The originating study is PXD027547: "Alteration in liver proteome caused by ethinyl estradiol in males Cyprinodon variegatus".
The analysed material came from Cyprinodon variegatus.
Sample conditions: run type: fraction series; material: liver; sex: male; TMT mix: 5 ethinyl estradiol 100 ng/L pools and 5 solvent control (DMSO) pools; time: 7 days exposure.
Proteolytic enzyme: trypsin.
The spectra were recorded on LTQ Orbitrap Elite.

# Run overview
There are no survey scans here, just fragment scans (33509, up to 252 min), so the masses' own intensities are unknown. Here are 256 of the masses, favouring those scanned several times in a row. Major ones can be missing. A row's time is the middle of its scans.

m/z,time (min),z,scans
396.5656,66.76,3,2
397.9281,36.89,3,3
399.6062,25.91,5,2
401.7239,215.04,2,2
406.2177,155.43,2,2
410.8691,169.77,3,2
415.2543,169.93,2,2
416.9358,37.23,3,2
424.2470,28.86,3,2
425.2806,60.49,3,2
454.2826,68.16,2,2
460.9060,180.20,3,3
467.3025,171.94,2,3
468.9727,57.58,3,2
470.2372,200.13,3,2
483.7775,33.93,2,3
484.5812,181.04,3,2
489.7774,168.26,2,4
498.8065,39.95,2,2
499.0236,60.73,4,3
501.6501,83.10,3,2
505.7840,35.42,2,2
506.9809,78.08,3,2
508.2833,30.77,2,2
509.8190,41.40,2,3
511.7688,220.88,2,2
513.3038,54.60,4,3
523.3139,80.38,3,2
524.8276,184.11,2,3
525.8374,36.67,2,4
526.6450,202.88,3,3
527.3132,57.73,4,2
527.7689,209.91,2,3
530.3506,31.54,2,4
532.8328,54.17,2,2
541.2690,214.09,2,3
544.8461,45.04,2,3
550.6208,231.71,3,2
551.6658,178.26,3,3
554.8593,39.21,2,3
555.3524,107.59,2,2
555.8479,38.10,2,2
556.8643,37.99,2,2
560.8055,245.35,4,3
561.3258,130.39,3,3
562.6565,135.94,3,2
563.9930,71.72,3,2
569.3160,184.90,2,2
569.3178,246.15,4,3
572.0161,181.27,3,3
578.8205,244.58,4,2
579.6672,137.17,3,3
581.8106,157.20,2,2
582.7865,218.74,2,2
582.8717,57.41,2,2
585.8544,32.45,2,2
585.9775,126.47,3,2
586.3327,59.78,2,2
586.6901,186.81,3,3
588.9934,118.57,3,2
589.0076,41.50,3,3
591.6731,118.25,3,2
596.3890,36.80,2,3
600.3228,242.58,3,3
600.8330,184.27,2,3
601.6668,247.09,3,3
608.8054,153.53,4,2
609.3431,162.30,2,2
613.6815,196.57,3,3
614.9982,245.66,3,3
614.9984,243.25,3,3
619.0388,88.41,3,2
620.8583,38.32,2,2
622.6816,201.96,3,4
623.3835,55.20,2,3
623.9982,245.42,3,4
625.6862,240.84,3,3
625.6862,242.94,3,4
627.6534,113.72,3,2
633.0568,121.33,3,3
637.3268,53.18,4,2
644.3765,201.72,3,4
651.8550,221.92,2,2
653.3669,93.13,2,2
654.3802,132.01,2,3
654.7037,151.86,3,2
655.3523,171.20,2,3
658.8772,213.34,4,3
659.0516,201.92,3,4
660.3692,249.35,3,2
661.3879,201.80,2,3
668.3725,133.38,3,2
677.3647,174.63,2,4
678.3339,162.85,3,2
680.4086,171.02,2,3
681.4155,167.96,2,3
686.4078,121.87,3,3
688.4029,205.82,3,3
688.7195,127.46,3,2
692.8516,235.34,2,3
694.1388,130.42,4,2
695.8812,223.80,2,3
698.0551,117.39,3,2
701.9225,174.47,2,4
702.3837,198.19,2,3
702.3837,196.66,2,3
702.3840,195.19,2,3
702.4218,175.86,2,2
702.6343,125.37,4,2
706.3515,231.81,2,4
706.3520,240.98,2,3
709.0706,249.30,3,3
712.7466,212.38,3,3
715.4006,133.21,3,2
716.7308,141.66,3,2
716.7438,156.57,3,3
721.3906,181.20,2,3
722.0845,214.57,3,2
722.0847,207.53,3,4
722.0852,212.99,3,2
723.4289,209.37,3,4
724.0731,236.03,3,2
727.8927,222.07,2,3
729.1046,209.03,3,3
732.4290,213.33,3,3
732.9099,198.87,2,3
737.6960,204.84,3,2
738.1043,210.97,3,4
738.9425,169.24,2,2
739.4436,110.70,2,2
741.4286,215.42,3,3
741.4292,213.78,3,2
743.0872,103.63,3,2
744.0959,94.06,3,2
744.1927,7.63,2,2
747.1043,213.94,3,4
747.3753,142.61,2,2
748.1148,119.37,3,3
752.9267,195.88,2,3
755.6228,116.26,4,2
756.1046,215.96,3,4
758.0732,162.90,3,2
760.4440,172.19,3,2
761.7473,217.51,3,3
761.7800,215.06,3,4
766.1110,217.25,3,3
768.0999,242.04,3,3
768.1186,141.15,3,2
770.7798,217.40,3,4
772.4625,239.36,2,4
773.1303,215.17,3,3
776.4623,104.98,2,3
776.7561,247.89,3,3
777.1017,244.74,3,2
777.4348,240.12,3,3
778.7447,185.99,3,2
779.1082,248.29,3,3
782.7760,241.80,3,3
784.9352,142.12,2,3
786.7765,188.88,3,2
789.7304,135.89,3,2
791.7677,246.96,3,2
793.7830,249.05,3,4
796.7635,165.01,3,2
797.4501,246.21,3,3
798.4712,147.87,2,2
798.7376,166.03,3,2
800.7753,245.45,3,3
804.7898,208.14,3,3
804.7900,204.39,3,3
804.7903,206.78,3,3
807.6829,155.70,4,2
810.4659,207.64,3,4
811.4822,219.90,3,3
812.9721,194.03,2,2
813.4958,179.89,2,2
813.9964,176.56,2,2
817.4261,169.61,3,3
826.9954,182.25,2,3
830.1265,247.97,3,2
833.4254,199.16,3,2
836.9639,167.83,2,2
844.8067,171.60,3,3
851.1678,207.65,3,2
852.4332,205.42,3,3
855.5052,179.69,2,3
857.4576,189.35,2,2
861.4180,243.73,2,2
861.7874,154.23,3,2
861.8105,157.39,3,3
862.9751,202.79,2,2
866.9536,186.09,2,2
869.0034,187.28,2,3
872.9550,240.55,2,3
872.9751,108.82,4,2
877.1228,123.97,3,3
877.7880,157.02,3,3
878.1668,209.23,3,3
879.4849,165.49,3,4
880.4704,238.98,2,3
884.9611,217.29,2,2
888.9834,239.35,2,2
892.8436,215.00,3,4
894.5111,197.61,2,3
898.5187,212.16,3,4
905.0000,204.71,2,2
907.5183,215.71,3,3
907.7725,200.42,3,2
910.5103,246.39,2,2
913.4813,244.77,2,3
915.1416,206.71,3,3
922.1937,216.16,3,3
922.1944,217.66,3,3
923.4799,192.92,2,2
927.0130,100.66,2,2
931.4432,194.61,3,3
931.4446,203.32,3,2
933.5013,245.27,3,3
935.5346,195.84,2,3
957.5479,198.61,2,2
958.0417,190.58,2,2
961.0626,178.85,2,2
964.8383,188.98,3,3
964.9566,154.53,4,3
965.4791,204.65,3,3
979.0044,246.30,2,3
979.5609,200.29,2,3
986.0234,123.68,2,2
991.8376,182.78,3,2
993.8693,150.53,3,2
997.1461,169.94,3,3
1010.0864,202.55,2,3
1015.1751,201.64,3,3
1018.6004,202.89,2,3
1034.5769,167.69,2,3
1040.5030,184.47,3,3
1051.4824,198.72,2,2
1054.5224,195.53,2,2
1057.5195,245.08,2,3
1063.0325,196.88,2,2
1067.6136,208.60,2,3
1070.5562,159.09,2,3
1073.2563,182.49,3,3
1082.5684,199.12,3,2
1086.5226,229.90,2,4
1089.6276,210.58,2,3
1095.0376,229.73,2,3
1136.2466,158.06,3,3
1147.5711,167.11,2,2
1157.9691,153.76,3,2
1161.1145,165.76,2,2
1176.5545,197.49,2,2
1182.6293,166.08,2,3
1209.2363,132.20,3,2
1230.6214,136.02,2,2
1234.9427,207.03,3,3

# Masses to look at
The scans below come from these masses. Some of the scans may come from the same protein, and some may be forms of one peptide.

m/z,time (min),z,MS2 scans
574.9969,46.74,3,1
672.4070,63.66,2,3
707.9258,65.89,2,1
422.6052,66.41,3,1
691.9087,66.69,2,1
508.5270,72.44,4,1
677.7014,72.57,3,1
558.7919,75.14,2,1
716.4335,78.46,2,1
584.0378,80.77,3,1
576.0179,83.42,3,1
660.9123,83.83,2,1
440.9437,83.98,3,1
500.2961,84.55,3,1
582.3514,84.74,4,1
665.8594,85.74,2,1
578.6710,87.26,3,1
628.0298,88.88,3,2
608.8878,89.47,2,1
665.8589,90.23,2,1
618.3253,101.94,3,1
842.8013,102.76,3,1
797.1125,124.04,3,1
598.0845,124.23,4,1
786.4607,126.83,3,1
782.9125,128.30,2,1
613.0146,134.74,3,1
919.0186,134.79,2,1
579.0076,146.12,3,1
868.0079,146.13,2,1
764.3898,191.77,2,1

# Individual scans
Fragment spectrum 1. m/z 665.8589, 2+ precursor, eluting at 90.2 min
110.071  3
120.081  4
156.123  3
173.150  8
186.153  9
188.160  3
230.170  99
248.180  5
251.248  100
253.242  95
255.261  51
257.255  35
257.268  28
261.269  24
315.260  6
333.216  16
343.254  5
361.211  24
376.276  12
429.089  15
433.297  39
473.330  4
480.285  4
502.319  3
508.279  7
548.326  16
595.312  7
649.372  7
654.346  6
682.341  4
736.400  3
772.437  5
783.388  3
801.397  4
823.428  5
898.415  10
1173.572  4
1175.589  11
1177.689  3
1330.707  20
Ions assigned: 376.28: y1; 433.30: y2; 548.33: y3; 649.37: y4; 736.40: y5; 823.43: y6; 361.21: b1; 508.28: b2; 595.31: b3; 682.34: b4; 783.39: b5; 898.42: b6; 333.22: a1; 480.29: a2; 654.35: a4; 1330.71: prec; 120.08: F immonium; 230.17: cleaved tag
Best match: [+229.1629]-MFSSTN[+0.9840]GK[+229.1629], secure

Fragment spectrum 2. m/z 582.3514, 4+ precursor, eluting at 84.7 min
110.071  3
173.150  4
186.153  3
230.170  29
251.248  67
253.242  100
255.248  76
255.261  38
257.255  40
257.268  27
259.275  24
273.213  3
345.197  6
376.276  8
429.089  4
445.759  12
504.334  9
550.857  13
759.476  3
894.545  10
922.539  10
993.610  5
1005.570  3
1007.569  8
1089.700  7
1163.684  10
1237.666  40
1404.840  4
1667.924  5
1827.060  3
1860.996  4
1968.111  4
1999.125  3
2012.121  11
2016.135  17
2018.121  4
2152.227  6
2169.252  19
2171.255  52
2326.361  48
Ions assigned: 376.28: y1; 504.33: y2; 1089.70: y5; 1404.84: y8; 345.20: b1; 759.48: b3; 922.54: b4; 894.55: a4; 1163.68: prec++; 230.17: cleaved tag
Best match: [+229.1629]-DK[+229.1629]GYVTDIK[+229.1629]DQK[+229.1629], probable

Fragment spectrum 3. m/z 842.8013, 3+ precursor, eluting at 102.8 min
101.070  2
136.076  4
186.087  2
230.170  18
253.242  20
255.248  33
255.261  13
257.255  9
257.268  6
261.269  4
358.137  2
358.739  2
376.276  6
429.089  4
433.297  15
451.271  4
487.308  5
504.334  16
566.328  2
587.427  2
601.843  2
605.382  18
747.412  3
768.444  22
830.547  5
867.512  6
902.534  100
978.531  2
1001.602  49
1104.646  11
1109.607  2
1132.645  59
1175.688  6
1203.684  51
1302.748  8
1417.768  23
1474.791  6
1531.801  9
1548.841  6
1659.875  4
Ions assigned: 376.28: y1; 433.30: y2; 504.33: y3; 605.38: y4; 768.44: y5; 867.51: y6; 1109.61: y9; 587.43: b1; 358.74: b2++; 902.53: b4; 1001.60: b5; 1132.65: b6; 1203.68: b7; 1302.75: b8; 1417.77: b9; 1474.79: b10; 1659.88: b12; 487.31: y3-NH3; 1104.65: a6; 1175.69: a7; 186.09: GQ internal; 358.14: DGGQ internal; 101.07: Q immonium; 136.08: Y immonium; 230.17: cleaved tag
Best match: [+229.1629]-K[+229.1629]EADVMAVDGGQVYTAGK[+229.1629], secure

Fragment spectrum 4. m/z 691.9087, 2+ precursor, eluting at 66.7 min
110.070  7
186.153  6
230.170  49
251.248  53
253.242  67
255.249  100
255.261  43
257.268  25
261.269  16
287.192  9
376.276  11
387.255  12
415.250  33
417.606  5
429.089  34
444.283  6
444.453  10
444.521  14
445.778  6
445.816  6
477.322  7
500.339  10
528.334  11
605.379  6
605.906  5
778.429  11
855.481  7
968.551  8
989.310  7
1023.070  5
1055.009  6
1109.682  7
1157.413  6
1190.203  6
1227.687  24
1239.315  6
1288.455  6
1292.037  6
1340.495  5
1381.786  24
Ions assigned: 376.28: y1; 477.32: y2; 605.38: y3; 855.48: y5; 968.55: y6; 287.19: b1; 415.25: b2; 528.33: b3; 778.43: b5; 387.26: a2; 500.34: a3; 230.17: cleaved tag
Best match: [+229.1629]-GQIYSQTK[+229.1629], secure

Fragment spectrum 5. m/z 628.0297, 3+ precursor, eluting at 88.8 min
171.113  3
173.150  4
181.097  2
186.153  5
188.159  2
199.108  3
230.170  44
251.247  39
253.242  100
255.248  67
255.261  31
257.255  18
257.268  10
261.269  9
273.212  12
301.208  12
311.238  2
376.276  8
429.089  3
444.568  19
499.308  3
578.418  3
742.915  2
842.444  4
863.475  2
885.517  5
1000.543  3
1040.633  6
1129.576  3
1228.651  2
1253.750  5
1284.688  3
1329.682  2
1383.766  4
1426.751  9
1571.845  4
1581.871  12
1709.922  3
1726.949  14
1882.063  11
Ions assigned: 376.28: y1; 1040.63: y4; 1383.77: y7; 742.92: y8++; 1581.87: y9; 301.21: b1; 499.31: b3; 842.44: b6; 273.21: a1; 1882.06: prec; 230.17: cleaved tag
Best match: [+229.1629]-APTVEDC[+57.0215]FK[+229.1629]K[+229.1629], probable

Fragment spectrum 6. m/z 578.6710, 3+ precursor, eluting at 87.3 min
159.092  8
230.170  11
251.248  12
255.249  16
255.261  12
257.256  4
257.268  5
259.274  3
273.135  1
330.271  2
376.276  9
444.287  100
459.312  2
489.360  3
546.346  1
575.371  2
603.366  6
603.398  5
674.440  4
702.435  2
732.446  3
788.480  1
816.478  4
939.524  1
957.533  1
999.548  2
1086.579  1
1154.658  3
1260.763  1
Ions assigned: 376.28: y1; 489.36: y2; 603.40: y3; 732.45: y4; 459.31: b2; 546.35: b3; 603.37: b4; 702.44: b5; 816.48: b6; 330.27: a1; 575.37: a4; 674.44: a5; 788.48: a6; 159.09: W immonium; 230.17: cleaved tag
Best match: K[+229.1629]TSGVNWENLK[+229.1629], probable; [+229.1629]-KTSGVNWENLK[+229.1629], outside chance
Positional isomers that this scan does not fully resolve.

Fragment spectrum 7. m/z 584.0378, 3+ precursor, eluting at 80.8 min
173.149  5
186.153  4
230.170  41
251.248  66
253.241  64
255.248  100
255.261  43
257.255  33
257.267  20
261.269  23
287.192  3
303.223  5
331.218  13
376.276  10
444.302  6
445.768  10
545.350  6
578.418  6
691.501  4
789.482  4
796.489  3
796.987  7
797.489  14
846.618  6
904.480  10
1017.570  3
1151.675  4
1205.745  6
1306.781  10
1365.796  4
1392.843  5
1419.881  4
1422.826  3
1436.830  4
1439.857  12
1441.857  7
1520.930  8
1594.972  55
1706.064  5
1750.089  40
Ions assigned: 376.28: y1; 846.62: y3; 1205.75: y6; 1419.88: y8; 331.22: b1; 444.30: b2; 545.35: b3; 904.48: b6; 1017.57: b7; 303.22: a1; 1750.09: prec; 230.17: cleaved tag
Best match: [+229.1629]-TITTEEIK[+229.1629]K[+229.1629], probable

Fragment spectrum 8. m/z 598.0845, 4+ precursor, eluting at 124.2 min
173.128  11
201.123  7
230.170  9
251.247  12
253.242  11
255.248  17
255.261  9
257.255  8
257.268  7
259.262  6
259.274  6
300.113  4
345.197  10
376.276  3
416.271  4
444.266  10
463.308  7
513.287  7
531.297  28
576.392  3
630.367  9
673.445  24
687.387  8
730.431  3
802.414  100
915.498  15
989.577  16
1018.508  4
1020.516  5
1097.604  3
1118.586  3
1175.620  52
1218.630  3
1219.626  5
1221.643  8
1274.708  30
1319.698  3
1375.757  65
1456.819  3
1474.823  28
Ions assigned: 376.28: y1; 463.31: y2; 576.39: y3; 673.45: y4; 989.58: y6; 1274.71: y9; 1375.76: y10; 1474.82: y11; 345.20: b1; 444.27: b2; 531.30: b3; 630.37: b4; 687.39: b5; 802.41: b6; 915.50: b7; 1456.82: y11-H2O; 513.29: b3-H2O; 1097.60: b9-H2O; 416.27: a2; 173.13: VT-CO internal; 201.12: VT internal; 230.17: cleaved tag
Best match: [+229.1629]-DVSVGDIVTVGEC[+57.0215]RPLSK[+229.1629], secure

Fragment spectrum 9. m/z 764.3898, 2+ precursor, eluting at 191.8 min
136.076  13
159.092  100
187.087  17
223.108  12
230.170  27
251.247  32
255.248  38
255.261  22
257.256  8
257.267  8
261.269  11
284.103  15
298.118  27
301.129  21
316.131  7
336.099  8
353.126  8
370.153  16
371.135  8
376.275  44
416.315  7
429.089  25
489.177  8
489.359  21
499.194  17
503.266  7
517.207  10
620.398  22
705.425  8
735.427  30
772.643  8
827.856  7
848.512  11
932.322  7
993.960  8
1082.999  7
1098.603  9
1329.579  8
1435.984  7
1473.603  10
Ions assigned: 376.28: y1; 489.36: y2; 620.40: y3; 735.43: y4; 848.51: y5; 1098.60: y7; 316.13: b2; 517.21: b4; 298.12: b2-H2O; 499.19: b4-H2O; 301.13: WN internal; 136.08: Y immonium; 159.09: W immonium; 230.17: cleaved tag
Best match: [+42.0106]-SWNSYIDMLK[+229.1629], secure

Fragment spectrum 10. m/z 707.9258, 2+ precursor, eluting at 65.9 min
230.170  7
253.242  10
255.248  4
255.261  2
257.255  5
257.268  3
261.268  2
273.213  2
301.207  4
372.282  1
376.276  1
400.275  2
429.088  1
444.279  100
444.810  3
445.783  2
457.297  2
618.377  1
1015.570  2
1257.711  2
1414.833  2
Ions assigned: 376.28: y1; 618.38: y3; 1015.57: y8; 301.21: b1; 400.28: b2; 457.30: b3; 273.21: a1; 372.28: a2; 1414.83: prec; 230.17: cleaved tag
Best match: [+229.1629]-AVGPGSVNQK[+229.1629], favoured

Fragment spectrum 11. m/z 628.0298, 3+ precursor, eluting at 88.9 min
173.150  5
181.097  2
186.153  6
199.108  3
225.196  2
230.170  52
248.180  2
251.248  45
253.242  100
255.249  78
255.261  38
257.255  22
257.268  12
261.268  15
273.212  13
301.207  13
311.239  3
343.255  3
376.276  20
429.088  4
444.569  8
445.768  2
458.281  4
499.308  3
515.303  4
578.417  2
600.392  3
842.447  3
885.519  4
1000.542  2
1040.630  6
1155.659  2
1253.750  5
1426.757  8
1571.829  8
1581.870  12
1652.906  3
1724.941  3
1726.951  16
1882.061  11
The same precursor as scan 5 and at about the same time. The peaks in common include scan 5's b1, b3, b6, y1, y4 and y9.
Ions assigned: 376.28: y1; 1040.63: y4; 1155.66: y5; 1581.87: y9; 301.21: b1; 499.31: b3; 842.45: b6; 273.21: a1; 1882.06: prec; 230.17: cleaved tag
Best match: [+229.1629]-APTVEDC[+57.0215]FK[+229.1629]K[+229.1629], probable

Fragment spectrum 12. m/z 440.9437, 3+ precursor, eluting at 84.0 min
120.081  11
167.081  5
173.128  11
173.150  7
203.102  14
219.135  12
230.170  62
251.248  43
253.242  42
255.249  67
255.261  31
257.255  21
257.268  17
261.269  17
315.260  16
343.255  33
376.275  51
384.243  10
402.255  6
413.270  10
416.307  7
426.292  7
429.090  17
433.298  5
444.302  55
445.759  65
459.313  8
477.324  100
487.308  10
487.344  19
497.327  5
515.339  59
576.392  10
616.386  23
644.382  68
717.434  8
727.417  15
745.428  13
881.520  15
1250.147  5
Ions assigned: 376.28: y1; 477.32: y2; 576.39: y3; 343.26: b1; 444.30: b2; 515.34: b3; 644.38: b4; 745.43: b5; 459.31: y2-H2O; 426.29: b2-H2O; 497.33: b3-H2O; 727.42: b5-H2O; 315.26: a1; 416.31: a2; 487.34: a3; 616.39: a4; 717.43: a5; 230.17: cleaved tag
Best match: [+229.1629]-LTAETVTK[+229.1629], secure

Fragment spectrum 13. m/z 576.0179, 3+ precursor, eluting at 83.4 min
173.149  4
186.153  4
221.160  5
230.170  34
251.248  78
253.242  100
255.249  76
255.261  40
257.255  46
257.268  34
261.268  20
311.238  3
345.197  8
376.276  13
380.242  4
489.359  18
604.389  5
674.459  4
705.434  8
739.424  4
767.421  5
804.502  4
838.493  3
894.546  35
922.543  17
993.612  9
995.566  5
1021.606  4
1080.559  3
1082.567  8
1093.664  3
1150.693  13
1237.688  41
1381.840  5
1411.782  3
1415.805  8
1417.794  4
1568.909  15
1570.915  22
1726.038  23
Against scan 2, the neutral mass is about 600.34 Da lighter. Shared peaks include that scan's b1, b4 and y1. Shifted by that mass: scan 2's y5 to 489.36 (y2 here), y8 to 804.50 (y5 here).
Ions assigned: 376.28: y1; 489.36: y2; 604.39: y3; 705.43: y4; 804.50: y5; 1381.84: y8; 345.20: b1; 380.24: b3++; 922.54: b4; 1021.61: b5; 1237.69: b7; 674.46: a2; 894.55: a4; 993.61: a5; 1726.04: prec; 230.17: cleaved tag
Best match: [+229.1629]-DK[+229.1629]GYVTDIK[+229.1629], secure

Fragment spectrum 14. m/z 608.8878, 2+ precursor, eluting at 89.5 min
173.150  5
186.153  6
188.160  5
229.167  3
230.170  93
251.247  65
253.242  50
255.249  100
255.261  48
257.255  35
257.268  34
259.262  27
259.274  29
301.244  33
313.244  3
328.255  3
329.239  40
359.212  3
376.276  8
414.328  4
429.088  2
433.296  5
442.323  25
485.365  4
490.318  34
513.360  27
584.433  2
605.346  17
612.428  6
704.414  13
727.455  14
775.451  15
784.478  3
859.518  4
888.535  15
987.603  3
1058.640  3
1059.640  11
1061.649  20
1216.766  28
Ions assigned: 376.28: y1; 433.30: y2; 490.32: y3; 605.35: y4; 704.41: y5; 775.45: y6; 888.54: y7; 329.24: b1; 442.32: b2; 513.36: b3; 612.43: b4; 727.46: b5; 784.48: b6; 301.24: a1; 414.33: a2; 485.37: a3; 584.43: a4; 1216.77: prec; 230.17: cleaved tag
Best match: [+229.1629]-VLAVDGGK[+229.1629], secure

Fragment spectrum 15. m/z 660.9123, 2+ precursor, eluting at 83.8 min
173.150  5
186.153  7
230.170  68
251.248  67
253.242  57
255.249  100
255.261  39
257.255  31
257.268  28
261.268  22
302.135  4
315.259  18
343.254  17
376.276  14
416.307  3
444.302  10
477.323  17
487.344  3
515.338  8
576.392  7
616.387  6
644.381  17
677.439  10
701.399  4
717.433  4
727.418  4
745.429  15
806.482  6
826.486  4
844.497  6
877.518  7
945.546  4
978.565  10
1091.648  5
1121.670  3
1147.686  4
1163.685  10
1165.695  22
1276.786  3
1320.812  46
Same neutral mass as scan 12, in a different charge state and at about the same time. Shared peaks include that scan's b1, b2, b3, b4, b5, y1, y2 and y3.
Ions assigned: 376.28: y1; 477.32: y2; 576.39: y3; 677.44: y4; 806.48: y5; 877.52: y6; 978.57: y7; 343.25: b1; 444.30: b2; 515.34: b3; 644.38: b4; 745.43: b5; 844.50: b6; 945.55: b7; 727.42: b5-H2O; 826.49: b6-H2O; 315.26: a1; 416.31: a2; 487.34: a3; 616.39: a4; 717.43: a5; 1320.81: prec; 302.14: TAE internal; 230.17: cleaved tag
Best match: [+229.1629]-LTAETVTK[+229.1629], secure

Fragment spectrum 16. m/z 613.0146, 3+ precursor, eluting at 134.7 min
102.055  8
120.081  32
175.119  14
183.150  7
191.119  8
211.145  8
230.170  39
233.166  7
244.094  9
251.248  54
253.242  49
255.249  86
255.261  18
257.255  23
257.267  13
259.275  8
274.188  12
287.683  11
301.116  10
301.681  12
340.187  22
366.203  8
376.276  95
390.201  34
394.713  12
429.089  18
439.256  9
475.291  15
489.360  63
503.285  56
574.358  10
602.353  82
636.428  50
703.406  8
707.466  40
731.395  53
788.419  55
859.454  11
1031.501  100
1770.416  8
Ions assigned: 376.28: y1; 489.36: y2; 636.43: y3; 707.47: y4; 390.20: b1; 503.29: b2; 602.35: b3; 731.40: b4; 788.42: b5; 859.45: b6; 1031.50: b8; 475.29: a2; 574.36: a3; 703.41: a4; 244.09: AGD internal; 301.12: GAGD internal; 102.06: E immonium; 120.08: F immonium; 230.17: cleaved tag
Best match: [+229.1629]-C[+57.0215]LVEGAGDVAFIK[+229.1629], secure

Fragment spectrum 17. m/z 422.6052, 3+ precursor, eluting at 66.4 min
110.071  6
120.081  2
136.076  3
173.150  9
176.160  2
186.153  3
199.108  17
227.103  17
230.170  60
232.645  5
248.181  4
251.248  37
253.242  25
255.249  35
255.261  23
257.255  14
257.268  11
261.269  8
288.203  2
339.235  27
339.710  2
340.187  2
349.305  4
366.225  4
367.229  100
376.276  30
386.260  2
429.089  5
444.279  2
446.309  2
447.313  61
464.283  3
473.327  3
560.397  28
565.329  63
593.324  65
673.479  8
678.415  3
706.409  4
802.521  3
Ions assigned: 376.28: y1; 447.31: y2; 560.40: y3; 673.48: y4; 802.52: y5; 367.23: b1; 464.28: b2; 232.65: b2++; 593.32: b3; 706.41: b4; 339.24: a1; 565.33: a3; 678.42: a4; 199.11: PE-CO internal; 227.10: PE internal; 340.19: PEI internal; 110.07: H immonium; 230.17: cleaved tag
Best match: [+229.1629]-HPEILAK[+229.1629], favoured; [+229.1629]-HPELLAK[+229.1629], outside chance
I/L variants: identical fragment masses.

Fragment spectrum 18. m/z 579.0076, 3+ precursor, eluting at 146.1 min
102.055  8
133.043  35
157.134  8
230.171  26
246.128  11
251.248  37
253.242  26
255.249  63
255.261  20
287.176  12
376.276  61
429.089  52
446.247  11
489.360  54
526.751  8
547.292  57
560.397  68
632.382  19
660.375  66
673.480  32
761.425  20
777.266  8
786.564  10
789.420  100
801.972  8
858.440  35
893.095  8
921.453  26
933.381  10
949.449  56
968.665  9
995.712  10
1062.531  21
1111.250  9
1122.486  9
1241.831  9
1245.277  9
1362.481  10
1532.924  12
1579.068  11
Ions assigned: 376.28: y1; 489.36: y2; 560.40: y3; 673.48: y4; 786.56: y5; 446.25: b2; 547.29: b3; 660.38: b4; 789.42: b5; 949.45: b6; 1062.53: b7; 632.38: a4; 761.43: a5; 921.45: a6; 102.06: E immonium; 133.04: C(cam) immonium; 230.17: cleaved tag
Best match: [+229.1629]-ESTLEC[+57.0215]IIAIK[+229.1629], secure

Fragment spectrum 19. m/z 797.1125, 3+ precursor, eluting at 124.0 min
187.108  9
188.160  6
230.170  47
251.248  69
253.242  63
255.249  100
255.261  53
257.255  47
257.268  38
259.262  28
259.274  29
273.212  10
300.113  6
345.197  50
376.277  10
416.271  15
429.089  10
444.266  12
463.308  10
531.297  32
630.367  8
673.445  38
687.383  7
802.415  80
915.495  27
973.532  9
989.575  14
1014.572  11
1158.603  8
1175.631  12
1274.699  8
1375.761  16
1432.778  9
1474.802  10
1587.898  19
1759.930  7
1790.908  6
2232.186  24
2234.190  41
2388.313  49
Same neutral mass as scan 8, at another charge and at about the same time. Shared peaks include scan 8's b7, y1, y2, y4, y6, y9, y10 and y11.
Ions assigned: 376.28: y1; 463.31: y2; 673.45: y4; 989.58: y6; 1175.63: y8; 1274.70: y9; 1375.76: y10; 1474.80: y11; 1587.90: y12; 1759.93: y14; 973.53: y16++; 345.20: b1; 444.27: b2; 531.30: b3; 630.37: b4; 687.38: b5; 802.42: b6; 915.50: b7; 1014.57: b8; 1158.60: y8-NH3; 416.27: a2; 230.17: cleaved tag
Best match: [+229.1629]-DVSVGDIVTVGEC[+57.0215]RPLSK[+229.1629], secure

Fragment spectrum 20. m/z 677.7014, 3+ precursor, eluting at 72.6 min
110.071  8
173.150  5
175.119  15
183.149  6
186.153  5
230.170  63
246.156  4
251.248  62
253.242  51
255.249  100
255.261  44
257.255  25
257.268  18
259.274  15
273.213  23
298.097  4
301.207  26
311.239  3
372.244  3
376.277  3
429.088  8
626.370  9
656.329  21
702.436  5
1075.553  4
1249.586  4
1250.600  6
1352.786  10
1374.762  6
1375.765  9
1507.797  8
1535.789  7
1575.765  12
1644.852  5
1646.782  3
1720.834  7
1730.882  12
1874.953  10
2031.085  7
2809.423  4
Ions assigned: 175.12: y1; 246.16: y2; 656.33: y5; 1730.88: y12; 301.21: b1; 626.37: b4; 1375.77: b8; 1535.79: b9; 273.21: a1; 1507.80: a9; 2031.09: prec; 110.07: H immonium; 230.17: cleaved tag
Best match: [+229.1629]-APIDNYK[+229.1629]DC[+57.0215]HLAR, secure

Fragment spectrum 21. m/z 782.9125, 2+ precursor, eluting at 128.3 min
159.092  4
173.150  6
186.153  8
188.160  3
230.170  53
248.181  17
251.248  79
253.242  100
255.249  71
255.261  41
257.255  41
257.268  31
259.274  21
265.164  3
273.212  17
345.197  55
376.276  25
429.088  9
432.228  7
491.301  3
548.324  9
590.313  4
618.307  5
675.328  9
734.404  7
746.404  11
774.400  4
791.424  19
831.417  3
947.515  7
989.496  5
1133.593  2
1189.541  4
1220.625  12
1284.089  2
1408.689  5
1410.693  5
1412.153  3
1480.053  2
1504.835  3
Ions assigned: 376.28: y1; 491.30: y2; 548.32: y3; 734.40: y4; 791.42: y5; 947.52: y7; 1133.59: y8; 1220.63: y9; 345.20: b1; 432.23: b2; 618.31: b3; 675.33: b4; 774.40: b5; 831.42: b6; 1189.54: b9; 590.31: a3; 746.40: a5; 159.09: W immonium; 230.17: cleaved tag
Best match: [+229.1629]-N[+0.9840]SWGVGWGDK[+229.1629], secure

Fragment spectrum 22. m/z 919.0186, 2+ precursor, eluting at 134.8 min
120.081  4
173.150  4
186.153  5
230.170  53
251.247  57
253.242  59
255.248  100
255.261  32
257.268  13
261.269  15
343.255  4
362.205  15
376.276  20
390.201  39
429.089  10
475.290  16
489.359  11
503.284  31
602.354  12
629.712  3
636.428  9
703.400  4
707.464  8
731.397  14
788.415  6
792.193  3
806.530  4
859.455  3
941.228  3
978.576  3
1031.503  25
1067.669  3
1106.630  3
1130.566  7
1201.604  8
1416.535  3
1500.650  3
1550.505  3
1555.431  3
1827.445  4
The same neutral mass as scan 16, at another charge and at about the same time. The peaks in common include that scan's b4, b5, b6, b8, y1, y2, y3 and y4.
Ions assigned: 376.28: y1; 489.36: y2; 636.43: y3; 707.46: y4; 806.53: y5; 978.58: y7; 1106.63: y9; 390.20: b1; 503.28: b2; 602.35: b3; 731.40: b4; 788.42: b5; 859.46: b6; 1031.50: b8; 1130.57: b9; 1201.60: b10; 362.21: a1; 475.29: a2; 703.40: a4; 120.08: F immonium; 230.17: cleaved tag
Best match: [+229.1629]-C[+57.0215]LVEGAGDVAFIK[+229.1629], secure

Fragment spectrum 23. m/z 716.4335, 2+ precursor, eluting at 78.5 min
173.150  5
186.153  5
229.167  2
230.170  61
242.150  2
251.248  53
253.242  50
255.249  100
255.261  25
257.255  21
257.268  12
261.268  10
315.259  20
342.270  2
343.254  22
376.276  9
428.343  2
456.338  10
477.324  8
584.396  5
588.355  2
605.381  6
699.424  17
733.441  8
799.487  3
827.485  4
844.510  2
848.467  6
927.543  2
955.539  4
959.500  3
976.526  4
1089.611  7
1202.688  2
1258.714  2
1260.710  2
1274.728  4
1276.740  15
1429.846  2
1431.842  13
Ions assigned: 376.28: y1; 477.32: y2; 605.38: y3; 733.44: y4; 848.47: y5; 976.53: y6; 1089.61: y7; 343.25: b1; 456.34: b2; 584.40: b3; 699.42: b4; 827.49: b5; 955.54: b6; 588.36: y3-NH3; 959.50: y6-NH3; 315.26: a1; 428.34: a2; 799.49: a5; 927.54: a6; 230.17: cleaved tag
Best match: [+229.1629]-ILQDQQTK[+229.1629], secure

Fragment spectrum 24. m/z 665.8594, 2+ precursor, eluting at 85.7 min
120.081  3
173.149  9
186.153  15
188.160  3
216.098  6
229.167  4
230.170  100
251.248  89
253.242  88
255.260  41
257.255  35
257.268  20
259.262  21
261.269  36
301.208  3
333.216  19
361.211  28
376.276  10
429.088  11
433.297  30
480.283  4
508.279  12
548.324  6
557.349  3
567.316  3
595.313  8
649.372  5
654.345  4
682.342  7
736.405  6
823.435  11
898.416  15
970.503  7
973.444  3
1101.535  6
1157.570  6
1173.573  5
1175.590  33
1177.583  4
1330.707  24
Same precursor as scan 1, but 4 min earlier. Shared peaks include that scan's b4, b6, y1, y2, y3, y4, y5 and y6.
Ions assigned: 376.28: y1; 433.30: y2; 548.32: y3; 649.37: y4; 736.41: y5; 823.44: y6; 970.50: y7; 361.21: b1; 508.28: b2; 595.31: b3; 682.34: b4; 898.42: b6; 333.22: a1; 480.28: a2; 567.32: a3; 654.35: a4; 1330.71: prec; 120.08: F immonium; 230.17: cleaved tag
Best match: [+229.1629]-MFSSTN[+0.9840]GK[+229.1629], secure

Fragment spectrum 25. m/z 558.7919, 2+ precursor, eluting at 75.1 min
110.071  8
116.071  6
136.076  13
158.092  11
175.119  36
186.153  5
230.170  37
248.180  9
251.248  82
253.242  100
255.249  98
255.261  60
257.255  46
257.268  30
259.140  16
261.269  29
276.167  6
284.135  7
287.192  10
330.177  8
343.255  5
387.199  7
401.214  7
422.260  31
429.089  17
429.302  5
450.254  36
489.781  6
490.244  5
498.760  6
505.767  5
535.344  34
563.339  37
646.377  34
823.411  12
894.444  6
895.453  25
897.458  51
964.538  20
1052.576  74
Ions assigned: 175.12: y1; 276.17: y2; 287.19: b1; 450.25: b2; 563.34: b3; 158.09: y1-NH3; 259.14: y2-NH3; 490.24: y4-CH4SO; 646.38: b4-CH4SO; 823.41: b5-H2O; 422.26: a2; 535.34: a3; 136.08: Y immonium; 230.17: cleaved tag
Best match: [+229.1629]-GYIM[+15.9949]MTR, outside chance; [+229.1629]-GYIMM[+15.9949]TR, outside chance
Positional isomers that this scan does not fully resolve.

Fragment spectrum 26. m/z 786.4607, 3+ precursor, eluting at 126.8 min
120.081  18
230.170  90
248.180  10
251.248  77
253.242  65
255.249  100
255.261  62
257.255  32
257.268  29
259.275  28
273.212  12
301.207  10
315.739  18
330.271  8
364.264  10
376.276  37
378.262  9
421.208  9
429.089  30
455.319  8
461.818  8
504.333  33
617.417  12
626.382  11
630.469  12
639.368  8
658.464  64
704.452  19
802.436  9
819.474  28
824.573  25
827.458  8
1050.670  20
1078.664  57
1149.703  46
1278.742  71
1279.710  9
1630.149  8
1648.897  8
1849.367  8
Ions assigned: 376.28: y1; 504.33: y2; 617.42: y3; 704.45: y4; 819.47: y5; 1279.71: y9; 301.21: b1; 658.46: b2; 378.26: b3++; 1078.66: b6; 1149.70: b7; 1278.74: b8; 827.46: b11++; 273.21: a1; 630.47: a2; 1050.67: a6; 421.21: PPPE internal; 455.32: K[+229.1629]P internal; 120.08: F immonium; 230.17: cleaved tag
Best match: [+229.1629]-AK[+229.1629]PPPEAEFLDSLQK[+229.1629], secure

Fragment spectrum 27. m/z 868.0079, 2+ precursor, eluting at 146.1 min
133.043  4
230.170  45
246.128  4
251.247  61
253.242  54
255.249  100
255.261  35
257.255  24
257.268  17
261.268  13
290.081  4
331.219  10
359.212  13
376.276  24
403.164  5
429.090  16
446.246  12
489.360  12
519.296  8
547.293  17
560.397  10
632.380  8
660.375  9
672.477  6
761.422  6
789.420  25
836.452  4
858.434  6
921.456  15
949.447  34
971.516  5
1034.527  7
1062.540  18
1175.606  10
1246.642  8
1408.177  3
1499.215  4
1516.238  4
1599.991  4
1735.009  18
Same neutral mass as scan 18, at another charge and at about the same time. Recurring here: scan 18's b3, b4, b5, b6, b7, y1, y2 and y3.
Ions assigned: 376.28: y1; 489.36: y2; 560.40: y3; 359.21: b1; 446.25: b2; 547.29: b3; 660.38: b4; 789.42: b5; 949.45: b6; 1062.54: b7; 1175.61: b8; 1246.64: b9; 331.22: a1; 519.30: a3; 632.38: a4; 761.42: a5; 921.46: a6; 1735.01: prec; 403.16: LEC[+57.0215] internal; 133.04: C(cam) immonium; 230.17: cleaved tag
Best match: [+229.1629]-ESTLEC[+57.0215]IIAIK[+229.1629], secure

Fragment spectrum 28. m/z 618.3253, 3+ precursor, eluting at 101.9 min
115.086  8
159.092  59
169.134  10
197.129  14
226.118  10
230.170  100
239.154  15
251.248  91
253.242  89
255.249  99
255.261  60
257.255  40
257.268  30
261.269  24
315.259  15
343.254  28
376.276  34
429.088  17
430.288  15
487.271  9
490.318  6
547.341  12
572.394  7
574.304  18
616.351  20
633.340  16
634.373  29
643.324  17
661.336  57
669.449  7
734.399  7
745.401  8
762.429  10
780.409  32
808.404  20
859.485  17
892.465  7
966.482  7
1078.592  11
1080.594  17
Ions assigned: 376.28: y1; 490.32: y2; 547.34: y3; 634.37: y4; 762.43: y5; 859.49: y6; 487.27: b2; 574.30: b3; 661.34: b4; 808.40: b5; 745.40: y5-NH3; 643.32: b4-H2O; 633.34: a4; 780.41: a5; 159.09: W immonium; 230.17: cleaved tag
Best match: [+229.1629]-EQSSFWPQSGNK[+229.1629], secure

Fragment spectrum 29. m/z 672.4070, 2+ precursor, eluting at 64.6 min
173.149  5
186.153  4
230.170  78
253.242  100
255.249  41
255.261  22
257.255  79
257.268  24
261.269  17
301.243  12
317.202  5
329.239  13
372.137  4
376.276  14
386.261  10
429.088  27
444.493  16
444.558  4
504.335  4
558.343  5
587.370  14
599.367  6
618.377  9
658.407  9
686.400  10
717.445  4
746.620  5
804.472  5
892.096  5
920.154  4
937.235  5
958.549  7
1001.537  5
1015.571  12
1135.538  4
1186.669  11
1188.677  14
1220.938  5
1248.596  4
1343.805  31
Ions assigned: 376.28: y1; 504.34: y2; 618.38: y3; 717.45: y4; 804.47: y5; 958.55: y7; 1015.57: y8; 329.24: b1; 386.26: b2; 301.24: a1; 1343.81: prec; 230.17: cleaved tag
Best match: [+229.1629]-VGPGSVNQK[+229.1629], probable

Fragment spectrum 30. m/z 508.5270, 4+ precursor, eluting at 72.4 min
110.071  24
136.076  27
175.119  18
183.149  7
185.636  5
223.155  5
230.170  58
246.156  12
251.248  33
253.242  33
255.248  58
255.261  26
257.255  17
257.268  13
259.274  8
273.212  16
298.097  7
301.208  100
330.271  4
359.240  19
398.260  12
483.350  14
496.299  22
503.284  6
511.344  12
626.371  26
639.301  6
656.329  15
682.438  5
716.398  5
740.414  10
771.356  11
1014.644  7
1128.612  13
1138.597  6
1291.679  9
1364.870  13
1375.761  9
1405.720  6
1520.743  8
Same neutral mass as scan 20, at another charge and at about the same time. Recurring here: that scan's b1, b4, b8, y1, y2 and y5.
Ions assigned: 175.12: y1; 246.16: y2; 359.24: y3; 496.30: y4; 656.33: y5; 771.36: y6; 1128.61: y7; 1291.68: y8; 1405.72: y9; 1520.74: y10; 301.21: b1; 398.26: b2; 511.34: b3; 626.37: b4; 740.41: b5; 1375.76: b8; 639.30: y5-NH3; 273.21: a1; 483.35: a3; 298.10: C[+57.0215]H internal; 110.07: H immonium; 136.08: Y immonium; 230.17: cleaved tag
Best match: [+229.1629]-APIDNYK[+229.1629]DC[+57.0215]HLAR, secure

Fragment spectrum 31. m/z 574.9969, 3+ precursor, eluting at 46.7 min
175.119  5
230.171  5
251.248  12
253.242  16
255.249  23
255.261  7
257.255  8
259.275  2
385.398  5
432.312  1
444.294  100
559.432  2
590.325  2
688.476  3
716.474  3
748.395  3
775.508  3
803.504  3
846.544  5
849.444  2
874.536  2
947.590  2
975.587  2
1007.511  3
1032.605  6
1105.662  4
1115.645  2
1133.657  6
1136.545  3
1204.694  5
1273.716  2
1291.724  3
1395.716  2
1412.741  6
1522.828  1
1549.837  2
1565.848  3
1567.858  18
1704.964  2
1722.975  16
Ions assigned: 175.12: y1; 590.33: y6; 748.40: y8; 849.44: y9; 1007.51: y11; 1136.55: y12; 716.47: b2; 803.50: b3; 874.54: b4; 975.59: b5; 1032.61: b6; 1133.66: b7; 1204.69: b8; 1291.72: b9; 1115.65: b7-H2O; 1273.72: b9-H2O; 559.43: a1; 688.48: a2; 775.51: a3; 846.54: a4; 947.59: a5; 1105.66: a7; 1722.98: prec; 230.17: cleaved tag
Best match: [+229.1629]-K[+229.1629]ESATGTASSGIR, secure

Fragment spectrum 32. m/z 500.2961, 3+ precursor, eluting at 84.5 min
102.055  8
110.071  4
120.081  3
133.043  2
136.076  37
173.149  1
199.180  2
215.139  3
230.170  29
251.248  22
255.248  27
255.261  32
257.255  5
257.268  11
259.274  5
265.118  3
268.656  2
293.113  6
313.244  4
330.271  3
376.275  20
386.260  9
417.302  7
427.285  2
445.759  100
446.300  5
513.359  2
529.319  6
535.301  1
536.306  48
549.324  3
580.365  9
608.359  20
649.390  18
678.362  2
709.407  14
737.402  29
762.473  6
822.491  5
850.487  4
Ions assigned: 376.28: y1; 536.31: y2; 268.66: y2++; 649.39: y3; 762.47: y4; 608.36: b3; 737.40: b4; 850.49: b5; 427.29: b2-H2O; 417.30: a2; 580.37: a3; 709.41: a4; 822.49: a5; 102.06: E immonium; 133.04: C(cam) immonium; 136.08: Y immonium; 230.17: cleaved tag
Best match: SK[+229.1629]YELLC[+57.0215]K[+229.1629], secure

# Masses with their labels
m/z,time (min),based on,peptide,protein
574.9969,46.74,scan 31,[+229.1629]-K[+229.1629]ESATGTASSGIR,Serotransferrin (A0A3Q2DRA0)
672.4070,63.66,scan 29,[+229.1629]-VGPGSVNQK[+229.1629],"10 kDa heat shock protein, mitochondrial (A0A3Q2CC52)"
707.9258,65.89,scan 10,[+229.1629]-AVGPGSVNQK[+229.1629] (uncertain),"10 kDa heat shock protein, mitochondrial (A0A3Q2CC52), if the peptide is right"
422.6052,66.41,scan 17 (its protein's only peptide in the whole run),[+229.1629]-HPEILAK[+229.1629] (I or L uncertain),MacroH2A.1 histone (A0A3Q2GRJ7) (rests on one peptide)
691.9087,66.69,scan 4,[+229.1629]-GQIYSQTK[+229.1629],Serotransferrin (A0A3Q2DRA0)
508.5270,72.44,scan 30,[+229.1629]-APIDNYK[+229.1629]DC[+57.0215]HLAR,Serotransferrin (A0A3Q2DRA0)
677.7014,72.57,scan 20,[+229.1629]-APIDNYK[+229.1629]DC[+57.0215]HLAR,Serotransferrin (A0A3Q2DRA0)
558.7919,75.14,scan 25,[+229.1629]-GYIM[+15.9949]MTR (only a guess),"Cathepsin L.1 (A0A3Q2D3A3), if the peptide is right"
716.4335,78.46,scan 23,[+229.1629]-ILQDQQTK[+229.1629],Serotransferrin (A0A3Q2DRA0)
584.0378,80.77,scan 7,[+229.1629]-TITTEEIK[+229.1629]K[+229.1629],Profilin (A0A3Q2E9M8)
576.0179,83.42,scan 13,[+229.1629]-DK[+229.1629]GYVTDIK[+229.1629],Cathepsin L.1 (A0A3Q2D3A3)
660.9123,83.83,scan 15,[+229.1629]-LTAETVTK[+229.1629],"10 kDa heat shock protein, mitochondrial (A0A3Q2CC52)"
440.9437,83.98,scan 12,[+229.1629]-LTAETVTK[+229.1629],"10 kDa heat shock protein, mitochondrial (A0A3Q2CC52)"
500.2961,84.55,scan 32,SK[+229.1629]YELLC[+57.0215]K[+229.1629],Serotransferrin (A0A3Q2DRA0)
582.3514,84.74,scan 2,[+229.1629]-DK[+229.1629]GYVTDIK[+229.1629]DQK[+229.1629],Cathepsin L.1 (A0A3Q2D3A3)
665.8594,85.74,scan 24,[+229.1629]-MFSSTN[+0.9840]GK[+229.1629],Serotransferrin (A0A3Q2DRA0)
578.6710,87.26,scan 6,K[+229.1629]TSGVNWENLK[+229.1629] (site uncertain),Serotransferrin (A0A3Q2DRA0)
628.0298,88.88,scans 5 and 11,[+229.1629]-APTVEDC[+57.0215]FK[+229.1629]K[+229.1629],Serotransferrin (A0A3Q2DRA0)
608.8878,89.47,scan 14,[+229.1629]-VLAVDGGK[+229.1629],Small ribosomal subunit protein uS17 (A0A3Q2CZ94)
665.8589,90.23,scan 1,[+229.1629]-MFSSTN[+0.9840]GK[+229.1629],Serotransferrin (A0A3Q2DRA0)
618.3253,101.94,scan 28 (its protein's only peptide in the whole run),[+229.1629]-EQSSFWPQSGNK[+229.1629],Deoxyribonuclease-2-alpha (A0A3Q2GJ64) (rests on one peptide)
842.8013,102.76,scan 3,[+229.1629]-K[+229.1629]EADVMAVDGGQVYTAGK[+229.1629],Serotransferrin (A0A3Q2DRA0)
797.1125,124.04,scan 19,[+229.1629]-DVSVGDIVTVGEC[+57.0215]RPLSK[+229.1629],Small ribosomal subunit protein uS17 (A0A3Q2CZ94)
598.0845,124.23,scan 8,[+229.1629]-DVSVGDIVTVGEC[+57.0215]RPLSK[+229.1629],Small ribosomal subunit protein uS17 (A0A3Q2CZ94)
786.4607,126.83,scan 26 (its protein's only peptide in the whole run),[+229.1629]-AK[+229.1629]PPPEAEFLDSLQK[+229.1629],EPS8L2 (rests on one peptide)
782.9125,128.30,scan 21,[+229.1629]-N[+0.9840]SWGVGWGDK[+229.1629],Cathepsin L.1 (A0A3Q2D3A3)
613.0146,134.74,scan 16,[+229.1629]-C[+57.0215]LVEGAGDVAFIK[+229.1629],Serotransferrin (A0A3Q2DRA0)
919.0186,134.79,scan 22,[+229.1629]-C[+57.0215]LVEGAGDVAFIK[+229.1629],Serotransferrin (A0A3Q2DRA0)
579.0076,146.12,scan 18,[+229.1629]-ESTLEC[+57.0215]IIAIK[+229.1629],Serotransferrin (A0A3Q2DRA0)
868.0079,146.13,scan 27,[+229.1629]-ESTLEC[+57.0215]IIAIK[+229.1629],Serotransferrin (A0A3Q2DRA0)
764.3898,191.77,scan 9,[+42.0106]-SWNSYIDMLK[+229.1629],Profilin (A0A3Q2E9M8)

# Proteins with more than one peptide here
- Scans 1, 3, 4, 5, 6, 11, 16, 18, 20, 22, 23, 24, 27, 30, 31 and 32: 11 peptides of Serotransferrin (A0A3Q2DRA0). These scans cover residues 53-63, 228-235, 240-252, 329-341, 373-382, 386-403, 437-447, 467-474, 530-542, 607-614 and 625-632 of its 689 residues.
- Scans 2, 13 and 21: 3 peptides of Cathepsin L.1 (A0A3Q2D3A3). These scans cover residues 126-137 and 301-310 of its 334 residues. Scan 25 may belong here too.
- Scans 7 and 9: 2 peptides of Profilin (A0A3Q2E9M8). These scans cover residues 2-11 and 46-54 of its 144 residues.
- Scans 8, 14 and 19: 2 peptides of Small ribosomal subunit protein uS17 (A0A3Q2CZ94). These scans cover residues 23-30 and 122-139 of its 161 residues.
- Scans 12, 15 and 29: 2 peptides of 10 kDa heat shock protein, mitochondrial (A0A3Q2CC52). These scans cover residues 18-25 and 46-54 of its 99 residues. Scan 10 may belong here too.